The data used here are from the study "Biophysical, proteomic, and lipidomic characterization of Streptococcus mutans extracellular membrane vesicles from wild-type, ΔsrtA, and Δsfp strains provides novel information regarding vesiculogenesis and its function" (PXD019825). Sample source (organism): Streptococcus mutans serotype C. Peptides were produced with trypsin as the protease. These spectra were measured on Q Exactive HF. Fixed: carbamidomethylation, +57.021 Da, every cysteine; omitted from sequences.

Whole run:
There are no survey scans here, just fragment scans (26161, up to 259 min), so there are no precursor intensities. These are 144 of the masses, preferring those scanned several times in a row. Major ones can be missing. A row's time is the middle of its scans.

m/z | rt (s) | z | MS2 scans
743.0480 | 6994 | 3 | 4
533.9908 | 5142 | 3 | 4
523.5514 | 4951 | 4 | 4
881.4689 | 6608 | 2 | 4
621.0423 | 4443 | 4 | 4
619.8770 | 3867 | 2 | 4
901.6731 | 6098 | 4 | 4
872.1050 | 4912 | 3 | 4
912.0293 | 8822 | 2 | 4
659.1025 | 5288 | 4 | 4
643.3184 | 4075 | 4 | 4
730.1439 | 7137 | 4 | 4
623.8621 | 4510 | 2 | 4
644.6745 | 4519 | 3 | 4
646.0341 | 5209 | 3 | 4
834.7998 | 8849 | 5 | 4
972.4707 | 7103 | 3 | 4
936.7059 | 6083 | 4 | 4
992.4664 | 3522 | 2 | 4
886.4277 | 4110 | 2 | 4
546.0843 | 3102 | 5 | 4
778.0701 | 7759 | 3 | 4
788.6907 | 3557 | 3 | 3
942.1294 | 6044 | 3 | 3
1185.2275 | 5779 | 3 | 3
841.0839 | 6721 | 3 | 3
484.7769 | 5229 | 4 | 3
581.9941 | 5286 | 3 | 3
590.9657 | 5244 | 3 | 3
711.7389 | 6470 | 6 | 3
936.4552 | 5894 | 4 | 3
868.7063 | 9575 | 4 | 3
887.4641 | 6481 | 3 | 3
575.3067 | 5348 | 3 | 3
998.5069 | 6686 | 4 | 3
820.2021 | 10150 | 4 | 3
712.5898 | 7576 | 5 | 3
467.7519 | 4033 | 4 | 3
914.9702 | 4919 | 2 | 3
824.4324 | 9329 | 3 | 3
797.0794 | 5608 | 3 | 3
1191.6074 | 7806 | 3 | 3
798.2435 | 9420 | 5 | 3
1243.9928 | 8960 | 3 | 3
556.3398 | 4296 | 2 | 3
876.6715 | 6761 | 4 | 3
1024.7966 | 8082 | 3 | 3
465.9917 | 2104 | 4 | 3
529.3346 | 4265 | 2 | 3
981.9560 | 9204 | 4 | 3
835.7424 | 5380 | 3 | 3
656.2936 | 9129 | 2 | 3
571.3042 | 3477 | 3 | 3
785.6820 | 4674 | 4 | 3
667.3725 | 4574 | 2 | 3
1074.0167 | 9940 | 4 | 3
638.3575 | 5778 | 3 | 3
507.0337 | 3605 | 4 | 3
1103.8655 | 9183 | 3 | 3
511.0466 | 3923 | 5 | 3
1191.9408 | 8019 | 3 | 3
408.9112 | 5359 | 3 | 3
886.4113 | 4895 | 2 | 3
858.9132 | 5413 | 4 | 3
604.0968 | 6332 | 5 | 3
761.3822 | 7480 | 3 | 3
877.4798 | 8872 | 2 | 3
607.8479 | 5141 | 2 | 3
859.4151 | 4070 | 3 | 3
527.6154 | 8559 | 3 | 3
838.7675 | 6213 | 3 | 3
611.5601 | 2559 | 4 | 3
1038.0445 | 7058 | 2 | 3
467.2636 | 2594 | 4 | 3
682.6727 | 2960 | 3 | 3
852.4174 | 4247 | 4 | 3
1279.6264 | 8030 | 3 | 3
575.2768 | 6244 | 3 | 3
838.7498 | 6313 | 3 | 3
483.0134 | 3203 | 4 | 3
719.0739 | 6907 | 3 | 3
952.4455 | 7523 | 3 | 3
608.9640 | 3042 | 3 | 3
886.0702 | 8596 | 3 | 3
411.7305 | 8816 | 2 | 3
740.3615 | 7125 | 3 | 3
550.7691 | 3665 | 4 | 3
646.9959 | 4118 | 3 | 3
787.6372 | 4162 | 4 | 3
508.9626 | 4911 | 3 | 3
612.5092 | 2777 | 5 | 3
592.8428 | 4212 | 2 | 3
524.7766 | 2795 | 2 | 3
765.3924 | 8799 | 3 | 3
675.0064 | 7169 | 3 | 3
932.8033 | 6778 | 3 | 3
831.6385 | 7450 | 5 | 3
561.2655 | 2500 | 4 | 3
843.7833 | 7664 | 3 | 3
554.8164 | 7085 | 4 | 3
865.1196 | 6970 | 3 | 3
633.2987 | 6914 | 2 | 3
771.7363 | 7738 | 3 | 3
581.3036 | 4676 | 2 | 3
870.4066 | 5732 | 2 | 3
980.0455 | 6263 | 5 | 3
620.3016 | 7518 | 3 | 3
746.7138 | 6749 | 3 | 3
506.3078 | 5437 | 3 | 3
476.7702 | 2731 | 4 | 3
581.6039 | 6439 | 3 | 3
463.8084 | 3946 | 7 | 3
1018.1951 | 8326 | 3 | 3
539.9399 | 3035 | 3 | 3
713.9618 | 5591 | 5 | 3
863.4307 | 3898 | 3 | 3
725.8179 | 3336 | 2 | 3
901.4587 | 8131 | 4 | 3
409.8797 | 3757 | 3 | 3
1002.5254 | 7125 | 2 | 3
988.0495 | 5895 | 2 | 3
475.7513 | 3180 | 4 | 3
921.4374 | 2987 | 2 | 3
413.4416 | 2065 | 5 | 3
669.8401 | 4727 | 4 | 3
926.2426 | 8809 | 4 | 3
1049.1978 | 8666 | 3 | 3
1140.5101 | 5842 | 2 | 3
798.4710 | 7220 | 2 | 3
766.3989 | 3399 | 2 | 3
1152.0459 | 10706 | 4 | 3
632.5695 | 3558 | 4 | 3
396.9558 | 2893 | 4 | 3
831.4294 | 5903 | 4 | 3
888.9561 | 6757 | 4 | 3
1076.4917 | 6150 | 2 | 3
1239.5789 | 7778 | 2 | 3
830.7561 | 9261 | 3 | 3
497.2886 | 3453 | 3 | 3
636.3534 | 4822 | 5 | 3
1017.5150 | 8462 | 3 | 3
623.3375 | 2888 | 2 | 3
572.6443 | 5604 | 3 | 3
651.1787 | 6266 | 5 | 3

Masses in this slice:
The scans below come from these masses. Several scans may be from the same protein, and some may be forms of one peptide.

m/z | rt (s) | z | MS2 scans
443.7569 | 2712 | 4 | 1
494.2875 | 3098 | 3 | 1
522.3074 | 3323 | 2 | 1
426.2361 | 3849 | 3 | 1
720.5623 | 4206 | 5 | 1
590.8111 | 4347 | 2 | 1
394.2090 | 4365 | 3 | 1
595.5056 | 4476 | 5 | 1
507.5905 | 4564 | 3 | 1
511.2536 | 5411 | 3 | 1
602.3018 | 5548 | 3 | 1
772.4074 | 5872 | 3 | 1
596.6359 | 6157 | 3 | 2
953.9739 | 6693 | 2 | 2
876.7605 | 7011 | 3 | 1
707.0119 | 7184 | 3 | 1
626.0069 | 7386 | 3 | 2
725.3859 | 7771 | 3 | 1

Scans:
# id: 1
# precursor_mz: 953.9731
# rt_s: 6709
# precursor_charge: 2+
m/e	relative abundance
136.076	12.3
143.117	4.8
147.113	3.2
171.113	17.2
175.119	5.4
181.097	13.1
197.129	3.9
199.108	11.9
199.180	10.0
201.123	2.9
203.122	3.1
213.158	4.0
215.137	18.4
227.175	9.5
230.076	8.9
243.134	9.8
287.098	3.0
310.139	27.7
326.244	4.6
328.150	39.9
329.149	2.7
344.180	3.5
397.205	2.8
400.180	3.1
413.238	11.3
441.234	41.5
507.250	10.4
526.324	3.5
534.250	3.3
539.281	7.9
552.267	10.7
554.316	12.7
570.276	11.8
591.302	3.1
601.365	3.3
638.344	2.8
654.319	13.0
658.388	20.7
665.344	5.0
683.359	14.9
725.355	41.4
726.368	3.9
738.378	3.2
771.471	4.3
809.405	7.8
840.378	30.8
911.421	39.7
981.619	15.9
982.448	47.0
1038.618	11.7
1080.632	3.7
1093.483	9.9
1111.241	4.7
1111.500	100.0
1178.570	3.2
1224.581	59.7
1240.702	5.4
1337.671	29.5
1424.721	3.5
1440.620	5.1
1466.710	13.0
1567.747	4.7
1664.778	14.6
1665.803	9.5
Peptide candidates:
- EIPTELIEAADAFGSTSR, probability 99%
Protein: ABC transporter permease/substrate binding protein (IGS65_002940, A0AAX1K4T5)
Assignments: y1 +R 175.119 | y5 507.250 | y6 +F 654.319 | y7 +A 725.355 | y8 +D 840.378 | y9 +A 911.421 | y10 +A 982.448 | y11 +E 1111.500 | y12 +I 1224.581 | y13 +L 1337.671 | y14 +E 1466.710 | y15 +T 1567.747 | b2 +EI 243.134 | b4 +PT 441.234 | b5 +E 570.276 | b6 +L 683.359 | y11-H2O 1093.483 | b5-H2O 552.267 | b6-H2O 665.344 | a2 215.137 | a4 413.238 | internal PT-CO 171.113 | internal PT-H2O 181.097 | internal PT 199.108 | internal LI-CO 199.180 | internal LI 227.175 | internal PTE-H2O 310.139 | internal PTE 328.150 | internal TEL 344.180 | internal PTELI 554.316

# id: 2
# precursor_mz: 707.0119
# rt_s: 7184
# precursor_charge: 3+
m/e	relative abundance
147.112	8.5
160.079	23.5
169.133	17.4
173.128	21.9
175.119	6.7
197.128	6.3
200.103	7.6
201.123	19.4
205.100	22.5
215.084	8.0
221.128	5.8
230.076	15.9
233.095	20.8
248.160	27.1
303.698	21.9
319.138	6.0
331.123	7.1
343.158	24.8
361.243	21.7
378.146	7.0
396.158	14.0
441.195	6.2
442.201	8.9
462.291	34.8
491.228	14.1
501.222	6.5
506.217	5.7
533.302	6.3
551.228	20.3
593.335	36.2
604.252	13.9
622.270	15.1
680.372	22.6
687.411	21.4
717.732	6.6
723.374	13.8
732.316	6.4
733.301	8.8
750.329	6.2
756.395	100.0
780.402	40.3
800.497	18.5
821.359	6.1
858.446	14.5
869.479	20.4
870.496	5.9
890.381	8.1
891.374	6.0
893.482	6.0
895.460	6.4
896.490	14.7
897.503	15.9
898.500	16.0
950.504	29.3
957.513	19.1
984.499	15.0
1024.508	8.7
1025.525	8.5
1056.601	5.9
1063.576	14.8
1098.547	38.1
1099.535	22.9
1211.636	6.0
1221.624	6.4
Peptide candidates:
- MTFGNAQASLNDIYMTLTK, probability 99%
Protein: ABC transporter ATP-binding protein (IGS65_005805, A0AAX1K0Q1)
Assignments: y1 +K 147.112 | y2 +T 248.160 | y3 +L 361.243 | y4 +T 462.291 | y5 +M 593.335 | y6 +Y 756.395 | y7 +I 869.479 | y8 +D 984.499 | y9 +N 1098.547 | y10 +L 1211.636 | b2 +MT 233.095 | b5 +FGN 551.228 | b7 +AQ 750.329 | b8 +A 821.359 | b2-H2O 215.084 | b6-H2O 604.252 | b7-H2O 732.316 | b7-NH3 733.301 | b9-H2O 890.381 | a2 205.100 | internal SL-CO 173.128 | internal AQ 200.103 | internal SL 201.123 | internal ND 230.076 | internal FGN 319.138 | internal LND 343.158 | internal YMT-H2O 378.146 | internal YMT 396.158

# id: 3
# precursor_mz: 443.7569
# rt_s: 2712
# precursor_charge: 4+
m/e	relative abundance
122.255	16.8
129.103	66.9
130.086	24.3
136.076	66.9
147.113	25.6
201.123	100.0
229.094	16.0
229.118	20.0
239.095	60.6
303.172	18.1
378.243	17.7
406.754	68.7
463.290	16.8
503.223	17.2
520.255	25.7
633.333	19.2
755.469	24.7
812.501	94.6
Peptide candidates:
- YKNNIVDLGPNLKGVK, probability 90%
Protein: ABC transporter permease/substrate binding protein (IGS65_002940, A0AAX1K4T5)
Assignments: y1 +K 147.113 | y7 755.469 | y7++ 378.243 | y8 +G 812.501 | y8++ 406.754 | y9++ +L 463.290 | b4 520.255 | b5 +I 633.333 | y1-H2O 129.103 | y1-NH3 130.086 | b4-NH3 503.223 | internal DL-CO 201.123 | internal NN 229.094 | internal DL 229.118 | Imm-Y 136.076

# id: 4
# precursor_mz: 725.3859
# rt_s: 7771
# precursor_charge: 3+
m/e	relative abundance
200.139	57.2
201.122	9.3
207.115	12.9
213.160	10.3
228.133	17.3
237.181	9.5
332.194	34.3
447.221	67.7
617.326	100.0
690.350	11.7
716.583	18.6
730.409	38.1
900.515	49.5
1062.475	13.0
Peptide candidates:
- NISFEVADGELVGLIGLN[+0.9840]GAGK, probability 90%
Protein: ABC transporter ATP-binding protein (IGS65_005805, A0AAX1K0Q1)
Assignments: y4 332.194 | y5 +N[+0.9840] 447.221 | y7 +GL 617.326 | y8 +I 730.409 | y10 +GL 900.515 | b2 +NI 228.133 | b6 690.350 | b10 1062.475 | a2 200.139 | internal IS 201.122 | internal LV 213.160

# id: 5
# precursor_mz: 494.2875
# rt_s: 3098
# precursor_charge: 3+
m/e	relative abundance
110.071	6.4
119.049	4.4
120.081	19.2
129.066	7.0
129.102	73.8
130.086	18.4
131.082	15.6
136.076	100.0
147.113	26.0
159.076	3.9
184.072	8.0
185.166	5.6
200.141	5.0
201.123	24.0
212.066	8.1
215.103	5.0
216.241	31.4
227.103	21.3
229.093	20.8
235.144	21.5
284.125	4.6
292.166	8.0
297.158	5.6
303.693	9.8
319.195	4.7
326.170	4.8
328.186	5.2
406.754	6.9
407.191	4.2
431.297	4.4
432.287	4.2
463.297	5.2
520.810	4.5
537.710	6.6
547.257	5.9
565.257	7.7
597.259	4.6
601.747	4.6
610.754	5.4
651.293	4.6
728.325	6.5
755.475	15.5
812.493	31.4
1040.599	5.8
Against scan 3, this peptide measures about 291.16 Da lighter. Recurring here: that scan's y1, y7, y8, y8++ and y9++. Moved by the same mass: that scan's b4 to 229.093 (b2 here).
Peptide candidates:
- NNIVDLGPNLKGVK, probability 99%
Protein: ABC transporter permease/substrate binding protein (IGS65_002940, A0AAX1K4T5)
Assignments: y1 +K 147.113 | y4 +KGV 431.297 | y7 +PNL 755.475 | y8 +G 812.493 | y8++ 406.754 | y9++ +L 463.297 | y10 +D 1040.599 | y10++ 520.810 | b2 +NN 229.093 | y1-H2O 129.102 | y1-NH3 130.086 | b2-NH3 212.066 | internal IVD 328.186

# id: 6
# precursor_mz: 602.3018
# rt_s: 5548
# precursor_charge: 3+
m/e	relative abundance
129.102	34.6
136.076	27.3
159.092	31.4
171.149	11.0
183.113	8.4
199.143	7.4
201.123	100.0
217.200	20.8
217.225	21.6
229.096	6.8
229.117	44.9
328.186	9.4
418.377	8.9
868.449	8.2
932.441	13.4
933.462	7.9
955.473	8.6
Peptide candidates:
- DIVVTAWSPHWM[+15.9949]FAK via the M+1 peak, probability 80%
Protein: ABC transporter permease/substrate binding protein (IGS65_002940, A0AAX1K4T5), if the peptide is right
Assignments: y3++ +FAK 183.113 | y7 932.441 | b2 +DI 229.117 | b3 +V 328.186 | y1-H2O 129.102 | y7-CH4SO 868.449 | y8-CH4SO 955.473 | a2 201.123 | internal VV-CO 171.149 | internal VV 199.143 | Imm-W 159.092

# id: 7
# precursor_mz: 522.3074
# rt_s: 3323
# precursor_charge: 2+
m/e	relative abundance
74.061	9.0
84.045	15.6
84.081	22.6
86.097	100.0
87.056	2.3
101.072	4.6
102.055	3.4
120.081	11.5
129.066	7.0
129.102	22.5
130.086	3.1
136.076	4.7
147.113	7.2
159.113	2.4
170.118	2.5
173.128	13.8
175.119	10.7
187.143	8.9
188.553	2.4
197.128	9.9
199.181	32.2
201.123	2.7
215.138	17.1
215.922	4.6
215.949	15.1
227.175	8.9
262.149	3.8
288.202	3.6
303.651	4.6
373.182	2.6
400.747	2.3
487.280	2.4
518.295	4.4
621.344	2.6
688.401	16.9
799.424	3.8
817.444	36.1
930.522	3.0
Peptide candidates:
- IIEGITELR, probability 99%
Protein: D-alanyl carrier protein (dltC, O70055)
Assignments: y1 +R 175.119 | y2 +L 288.202 | y4 +TE 518.295 | y6 +GI 688.401 | y7 +E 817.444 | y8 +I 930.522 | b2 +II 227.175 | a2 199.181 | internal IT-CO 187.143 | internal IT-H2O 197.128 | internal IT 215.138 | Imm-T 74.061 | Imm-E-H2O 84.045 | Imm-L/I 86.097 | Imm-E 102.055

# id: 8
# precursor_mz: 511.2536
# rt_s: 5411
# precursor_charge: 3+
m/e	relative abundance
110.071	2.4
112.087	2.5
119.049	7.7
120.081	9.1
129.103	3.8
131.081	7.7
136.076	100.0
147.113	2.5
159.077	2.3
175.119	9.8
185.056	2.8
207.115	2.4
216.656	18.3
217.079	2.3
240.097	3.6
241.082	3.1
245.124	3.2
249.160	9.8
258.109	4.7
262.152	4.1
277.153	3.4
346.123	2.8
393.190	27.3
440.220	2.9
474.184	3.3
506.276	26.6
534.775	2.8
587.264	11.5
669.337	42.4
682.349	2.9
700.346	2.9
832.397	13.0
Peptide candidates:
- ISEEQLYYLMSR, probability 99%
Protein: Fe-S cluster assembly protein SufB (sufB, A0AAX1K1K6)
Assignments: y1 +R 175.119 | y2 +S 262.152 | y3 +M 393.190 | y4 +L 506.276 | y5 +Y 669.337 | y6 +Y 832.397 | b5 587.264 | b6 +L 700.346 | y2-NH3 245.124 | b6-H2O 682.349 | internal SE 217.079 | internal EQ-H2O 240.097 | internal LY-CO 249.160 | internal EQ 258.109 | internal LY 277.153 | internal SEE 346.123 | internal LYY 440.220 | internal SEEQ 474.184 | Imm-R-NH3 112.087 | Imm-Y 136.076

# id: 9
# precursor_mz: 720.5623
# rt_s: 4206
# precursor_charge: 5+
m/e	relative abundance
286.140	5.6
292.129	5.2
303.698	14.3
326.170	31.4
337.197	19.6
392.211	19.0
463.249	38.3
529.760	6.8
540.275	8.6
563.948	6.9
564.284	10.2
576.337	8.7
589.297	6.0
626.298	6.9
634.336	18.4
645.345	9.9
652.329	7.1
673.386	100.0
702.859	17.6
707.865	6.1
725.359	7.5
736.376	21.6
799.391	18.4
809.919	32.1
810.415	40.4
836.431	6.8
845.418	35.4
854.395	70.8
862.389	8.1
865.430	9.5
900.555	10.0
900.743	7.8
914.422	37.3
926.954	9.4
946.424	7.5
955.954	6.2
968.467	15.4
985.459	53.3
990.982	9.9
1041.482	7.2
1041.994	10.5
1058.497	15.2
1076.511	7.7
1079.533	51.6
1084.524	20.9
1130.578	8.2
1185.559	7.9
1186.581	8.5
Peptide candidates:
- PENERVEPKPIDIGDYQFGFHDDVKPIASTGK, probability 99%
Protein: Fe-S cluster assembly protein SufB (sufB, A0AAX1K1K6)
Assignments: y4 392.211 | y5 +A 463.249 | y6 +I 576.337 | y7 +P 673.386 | y7++ 337.197 | y9 +VK 900.555 | y12++ +HDD 634.336 | y13++ +F 707.865 | y14++ +G 736.376 | y15++ +F 809.919 | y19++ 1041.482 | b5 626.298 | b6 +V 725.359 | b7 +E 854.395 | b9 +PK 1079.533 | b9++ 540.275 | b11++ +PI 645.345 | b12++ +D 702.859 | b15++ +IGD 845.418 | b15+++ 563.948 | b16++ +Y 926.954 | b17++ +Q 990.982 | y16-NH3++ 865.430 | b15-H2O++ 836.431 | b19-NH3++ 1084.524 | internal DIG 286.140 | internal YQ 292.129 | internal VEP 326.170 | b15+++ iso1 564.284 | y15++ iso1 810.415

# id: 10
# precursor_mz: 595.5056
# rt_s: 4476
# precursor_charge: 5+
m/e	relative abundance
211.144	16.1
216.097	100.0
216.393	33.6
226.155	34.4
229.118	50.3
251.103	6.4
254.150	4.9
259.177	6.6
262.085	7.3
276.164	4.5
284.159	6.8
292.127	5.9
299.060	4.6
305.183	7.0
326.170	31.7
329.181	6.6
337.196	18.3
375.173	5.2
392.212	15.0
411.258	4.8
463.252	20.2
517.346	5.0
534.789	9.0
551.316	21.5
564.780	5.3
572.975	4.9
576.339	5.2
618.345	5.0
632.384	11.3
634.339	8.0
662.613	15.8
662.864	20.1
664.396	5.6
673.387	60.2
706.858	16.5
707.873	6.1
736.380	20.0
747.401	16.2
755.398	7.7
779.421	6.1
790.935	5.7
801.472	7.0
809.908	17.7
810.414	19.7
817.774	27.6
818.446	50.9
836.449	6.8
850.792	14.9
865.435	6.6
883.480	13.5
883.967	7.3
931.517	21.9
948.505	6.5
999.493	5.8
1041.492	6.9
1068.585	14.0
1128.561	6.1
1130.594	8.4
Relative to scan 9, the neutral mass is about 625.28 Da lighter. The peaks in common include that scan's y6, y7, y7++, y12++, y13++, y14++, y15++ and y19++. Moved by the same mass: scan 9's b7 to 229.118 (b2 here).
Peptide candidates:
- VEPKPIDIGDYQFGFHDDVKPIASTGK, probability 99%
Protein: Fe-S cluster assembly protein SufB (sufB, A0AAX1K1K6)
Assignments: y3 +TGK 305.183 | y4 +S 392.212 | y5 +A 463.252 | y6 +I 576.339 | y7 +P 673.387 | y7++ 337.196 | y8 +K 801.472 | y11 +DDV 1130.594 | y12++ +H 634.339 | y13++ +F 707.873 | y14++ +G 736.380 | y15++ +F 809.908 | y19++ 1041.492 | b2 +VE 229.118 | b3 +P 326.170 | b5 +KP 551.316 | b5++ 276.164 | b6 +I 664.396 | b7 +D 779.421 | y16-NH3++ 865.435 | b9-H2O 931.517 | y15++ iso1 810.414

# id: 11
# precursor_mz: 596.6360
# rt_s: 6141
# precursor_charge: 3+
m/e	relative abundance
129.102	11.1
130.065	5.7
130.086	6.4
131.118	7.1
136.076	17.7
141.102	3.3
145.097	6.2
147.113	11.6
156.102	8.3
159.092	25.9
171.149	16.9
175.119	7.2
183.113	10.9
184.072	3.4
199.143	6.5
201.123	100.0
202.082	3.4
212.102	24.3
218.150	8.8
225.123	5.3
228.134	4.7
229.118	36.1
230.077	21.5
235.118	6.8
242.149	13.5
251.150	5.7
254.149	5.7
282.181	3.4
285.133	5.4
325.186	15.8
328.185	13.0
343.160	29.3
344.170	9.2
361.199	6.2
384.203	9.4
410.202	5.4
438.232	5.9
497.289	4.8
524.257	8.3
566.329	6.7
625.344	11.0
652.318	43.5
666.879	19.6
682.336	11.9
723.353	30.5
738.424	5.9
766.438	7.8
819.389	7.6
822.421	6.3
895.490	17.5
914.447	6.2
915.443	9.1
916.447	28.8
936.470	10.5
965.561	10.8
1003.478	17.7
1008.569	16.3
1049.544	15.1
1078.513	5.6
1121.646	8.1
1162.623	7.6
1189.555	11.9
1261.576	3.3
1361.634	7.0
Peptide candidates:
- DIVVTAWSPHWMFAK, probability 99%
Protein: ABC transporter permease/substrate binding protein (IGS65_002940, A0AAX1K4T5)
Assignments: y1 +K 147.113 | y2 +A 218.150 | y3++ +F 183.113 | y5 +WM 682.336 | y6 +H 819.389 | y6++ 410.202 | y7 +P 916.447 | y8 +S 1003.478 | y9 +W 1189.555 | y11 +TA 1361.634 | b2 +DI 229.118 | b3 +V 328.185 | y1-H2O 129.102 | y1-NH3 130.086 | a2 201.123 | Imm-W 159.092
Probably co-isolated: NDLIPNLLETVKGYAK, charge 3, m/z 596.67; its peaks: b2 230.077 | b3 343.160 | y4 438.232 | y5 566.329 | y7 766.438 | y8 895.490 | y9 1008.569

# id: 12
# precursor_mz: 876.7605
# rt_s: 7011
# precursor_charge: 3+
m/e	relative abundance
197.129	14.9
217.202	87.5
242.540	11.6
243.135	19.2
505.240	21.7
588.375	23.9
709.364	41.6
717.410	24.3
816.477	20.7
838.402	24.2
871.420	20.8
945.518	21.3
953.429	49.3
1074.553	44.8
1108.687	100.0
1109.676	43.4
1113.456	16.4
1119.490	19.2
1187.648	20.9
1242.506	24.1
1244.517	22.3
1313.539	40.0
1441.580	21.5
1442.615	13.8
Peptide candidates:
- YRFELEDCEAQLEEVETNLLK, probability 90%
Protein: Chromosome partition protein Smc (smc, A0AAX1K2Y6)
Assignments: y5 588.375 | y6 +E 717.410 | y7 +V 816.477 | y8 +E 945.518 | y9 +E 1074.553 | y10 +L 1187.648 | b5 709.364 | b6 +E 838.402 | b7 +D 953.429 | b8 +C 1113.456 | b9 +E 1242.506 | b10 +A 1313.539 | b11 +Q 1441.580 | b18-H2O++ 1119.490 | internal EL 243.135

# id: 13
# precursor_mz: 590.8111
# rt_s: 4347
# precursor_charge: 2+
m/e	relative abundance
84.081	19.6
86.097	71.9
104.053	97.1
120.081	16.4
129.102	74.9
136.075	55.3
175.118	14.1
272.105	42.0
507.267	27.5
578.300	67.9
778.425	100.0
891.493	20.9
Peptide candidates:
- GTMLSIAFANR, probability 99%
Protein: Fe-S cluster assembly protein SufB (sufB, A0AAX1K1K6)
Assignments: y1 +R 175.118 | y4 +FAN 507.267 | y5 +A 578.300 | y7 +SI 778.425 | y8 +L 891.493 | b3-H2O 272.105 | Imm-L/I 86.097 | Imm-M 104.053 | Imm-F 120.081

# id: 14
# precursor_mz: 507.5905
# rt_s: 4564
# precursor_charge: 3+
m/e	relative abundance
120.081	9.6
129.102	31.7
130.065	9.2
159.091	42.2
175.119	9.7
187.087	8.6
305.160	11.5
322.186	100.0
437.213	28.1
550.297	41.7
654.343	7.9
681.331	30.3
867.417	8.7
Peptide candidates:
- IKGEPEWMLDFR, probability 98%
Protein: Fe-S cluster assembly protein SufB (sufB, A0AAX1K1K6)
Assignments: y1 +R 175.119 | y2 +F 322.186 | y3 +D 437.213 | y4 +L 550.297 | y5 +M 681.331 | y6 +W 867.417 | b6 654.343 | y2-NH3 305.160 | Imm-F 120.081 | Imm-W 159.091

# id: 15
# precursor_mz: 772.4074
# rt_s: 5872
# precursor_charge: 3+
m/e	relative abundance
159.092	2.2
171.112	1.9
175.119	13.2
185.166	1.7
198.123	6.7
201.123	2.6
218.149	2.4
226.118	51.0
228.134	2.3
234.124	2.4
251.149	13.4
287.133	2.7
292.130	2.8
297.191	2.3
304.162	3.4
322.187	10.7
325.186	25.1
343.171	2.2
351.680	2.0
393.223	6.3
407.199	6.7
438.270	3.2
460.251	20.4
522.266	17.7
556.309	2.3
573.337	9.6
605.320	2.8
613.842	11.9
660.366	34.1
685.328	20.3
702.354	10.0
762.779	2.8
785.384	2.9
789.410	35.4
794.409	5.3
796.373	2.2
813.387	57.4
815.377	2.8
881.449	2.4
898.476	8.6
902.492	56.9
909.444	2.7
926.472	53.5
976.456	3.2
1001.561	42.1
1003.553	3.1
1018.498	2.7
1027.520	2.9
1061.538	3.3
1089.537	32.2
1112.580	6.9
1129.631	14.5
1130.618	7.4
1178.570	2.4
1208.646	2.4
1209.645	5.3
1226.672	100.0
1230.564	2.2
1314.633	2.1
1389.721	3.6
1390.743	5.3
Peptide candidates:
- IHAAEYQLYPQVLESLGVER, probability 99%
Protein: Phosphoribosylglycinamide formyltransferase (purN, A0AAX1K1L7)
Assignments: y1 +R 175.119 | y2 +E 304.162 | y4 +GV 460.251 | y5 +L 573.337 | y6 +S 660.366 | y7 +E 789.410 | y8 +L 902.492 | y9 +V 1001.561 | y10 +Q 1129.631 | y11 +P 1226.672 | y11++ 613.842 | y12 +Y 1389.721 | b2 +IH 251.149 | b3 +A 322.187 | b4 +A 393.223 | b5 +E 522.266 | b6 +Y 685.328 | b6++ 343.171 | b7 +Q 813.387 | b7++ 407.199 | b8 +L 926.472 | b9 +Y 1089.537 | b11 +PQ 1314.633 | y2-NH3 287.133 | y5-NH3 556.309 | y10-NH3 1112.580 | y11-NH3 1209.645 | y11-NH3++ 605.320 | b8-NH3 909.444 | a8 898.476 | a9 1061.538 | internal LG 171.112 | internal PQ-CO 198.123 | internal SL 201.123 | internal PQ 226.118 | internal QV 228.134 | internal YQ 292.130 | internal PQV 325.186 | internal PQVL 438.270

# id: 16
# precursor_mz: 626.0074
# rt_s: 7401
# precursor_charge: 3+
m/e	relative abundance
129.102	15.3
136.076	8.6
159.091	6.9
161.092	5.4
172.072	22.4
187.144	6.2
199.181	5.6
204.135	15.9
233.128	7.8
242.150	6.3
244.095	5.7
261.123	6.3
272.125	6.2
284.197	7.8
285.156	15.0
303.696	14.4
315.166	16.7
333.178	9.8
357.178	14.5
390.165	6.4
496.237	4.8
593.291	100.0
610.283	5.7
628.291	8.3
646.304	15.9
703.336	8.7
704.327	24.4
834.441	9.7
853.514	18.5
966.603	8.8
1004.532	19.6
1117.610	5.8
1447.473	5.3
Peptide candidates:
- STTINEIIGLLQPYEGK, probability 99%
Protein: ABC transporter ATP-binding protein (IGS65_005805, A0AAX1K0Q1)
Assignments: y2 +GK 204.135 | y3 +E 333.178 | y4 +Y 496.237 | y5 +P 593.291 | y7 +LQ 834.441 | y9 +GL 1004.532 | y10 +I 1117.610 | b6 646.304 | y1-H2O 129.102 | y3-H2O 315.166 | y6-H2O 703.336 | y6-NH3 704.327 | b3-H2O 272.125 | b6-H2O 628.291 | a2 161.092 | internal PY-CO 233.128 | internal LQ 242.150 | internal NE 244.095 | internal PY 261.123 | internal IIG 284.197 | internal INE 357.178 | internal PYE 390.165 | Imm-Y 136.076

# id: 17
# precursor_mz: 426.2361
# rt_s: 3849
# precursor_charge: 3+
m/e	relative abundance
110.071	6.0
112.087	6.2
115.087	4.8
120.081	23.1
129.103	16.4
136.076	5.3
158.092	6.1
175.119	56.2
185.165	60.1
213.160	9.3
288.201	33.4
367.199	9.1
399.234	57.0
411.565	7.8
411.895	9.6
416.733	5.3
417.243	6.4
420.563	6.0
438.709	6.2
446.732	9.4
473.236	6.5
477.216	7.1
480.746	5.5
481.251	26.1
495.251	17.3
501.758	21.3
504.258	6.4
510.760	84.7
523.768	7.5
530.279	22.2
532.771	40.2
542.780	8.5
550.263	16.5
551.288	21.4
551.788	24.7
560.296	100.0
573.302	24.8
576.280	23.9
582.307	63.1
Peptide candidates: none found

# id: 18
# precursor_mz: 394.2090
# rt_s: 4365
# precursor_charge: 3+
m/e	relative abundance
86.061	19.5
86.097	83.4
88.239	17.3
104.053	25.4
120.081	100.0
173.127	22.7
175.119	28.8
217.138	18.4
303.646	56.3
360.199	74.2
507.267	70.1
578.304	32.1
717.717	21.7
The same neutral mass as scan 13, at another charge and at about the same time. Shared peaks include scan 13's y1, y4 and y5.
Peptide candidates:
- GTMLSIAFANR, probability 90%
Protein: Fe-S cluster assembly protein SufB (sufB, A0AAX1K1K6)
Assignments: y1 +R 175.119 | y3 +AN 360.199 | y4 +F 507.267 | y5 +A 578.304 | Imm-L/I 86.097 | Imm-M 104.053 | Imm-F 120.081

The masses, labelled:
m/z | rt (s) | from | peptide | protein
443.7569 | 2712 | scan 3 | YKNNIVDLGPNLKGVK | ABC transporter permease/substrate binding protein (A0AAX1K4T5)
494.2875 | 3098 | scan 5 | NNIVDLGPNLKGVK | ABC transporter permease/substrate binding protein (A0AAX1K4T5)
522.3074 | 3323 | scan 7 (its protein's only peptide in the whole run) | IIEGITELR | dltC (rests on one peptide)
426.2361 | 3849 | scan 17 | no label | -
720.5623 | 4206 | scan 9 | PENERVEPKPIDIGDYQFGFHDDVKPIASTGK | sufB
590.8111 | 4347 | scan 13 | GTMLSIAFANR | sufB
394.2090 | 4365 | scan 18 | GTMLSIAFANR | sufB
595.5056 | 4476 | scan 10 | VEPKPIDIGDYQFGFHDDVKPIASTGK | sufB
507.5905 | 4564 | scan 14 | IKGEPEWMLDFR | sufB
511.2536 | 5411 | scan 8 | ISEEQLYYLMSR | sufB
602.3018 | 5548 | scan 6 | DIVVTAWSPHWM[+15.9949]FAK via the M+1 peak (uncertain) | ABC transporter permease/substrate binding protein (A0AAX1K4T5), if the peptide is right
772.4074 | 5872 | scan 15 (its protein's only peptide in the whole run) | IHAAEYQLYPQVLESLGVER | purN (rests on one peptide)
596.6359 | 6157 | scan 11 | DIVVTAWSPHWMFAK | ABC transporter permease/substrate binding protein (A0AAX1K4T5)
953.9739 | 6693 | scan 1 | EIPTELIEAADAFGSTSR | ABC transporter permease/substrate binding protein (A0AAX1K4T5)
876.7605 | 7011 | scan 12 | YRFELEDCEAQLEEVETNLLK | smc
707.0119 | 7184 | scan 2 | MTFGNAQASLNDIYMTLTK | ABC transporter ATP-binding protein (A0AAX1K0Q1)
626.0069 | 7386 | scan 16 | STTINEIIGLLQPYEGK | ABC transporter ATP-binding protein (A0AAX1K0Q1)
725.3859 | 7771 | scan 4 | NISFEVADGELVGLIGLN[+0.9840]GAGK | ABC transporter ATP-binding protein (A0AAX1K0Q1)

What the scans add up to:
- Scans 1, 3, 5 and 11: 4 peptides of ABC transporter permease/substrate binding protein (IGS65_002940, A0AAX1K4T5). These scans cover residues 181-198, 389-404 and 479-493 of its 576 residues. Scan 6 may belong here too.
- Scans 2, 4 and 16: 3 peptides of ABC transporter ATP-binding protein (IGS65_005805, A0AAX1K0Q1). These scans cover residues 19-57 and 221-239 of its 241 residues.
- Scans 8, 9, 10, 13, 14 and 18: 5 peptides of Fe-S cluster assembly protein SufB (sufB, A0AAX1K1K6). These scans cover residues 2-33, 46-57, 317-327 and 416-427 of its 471 residues.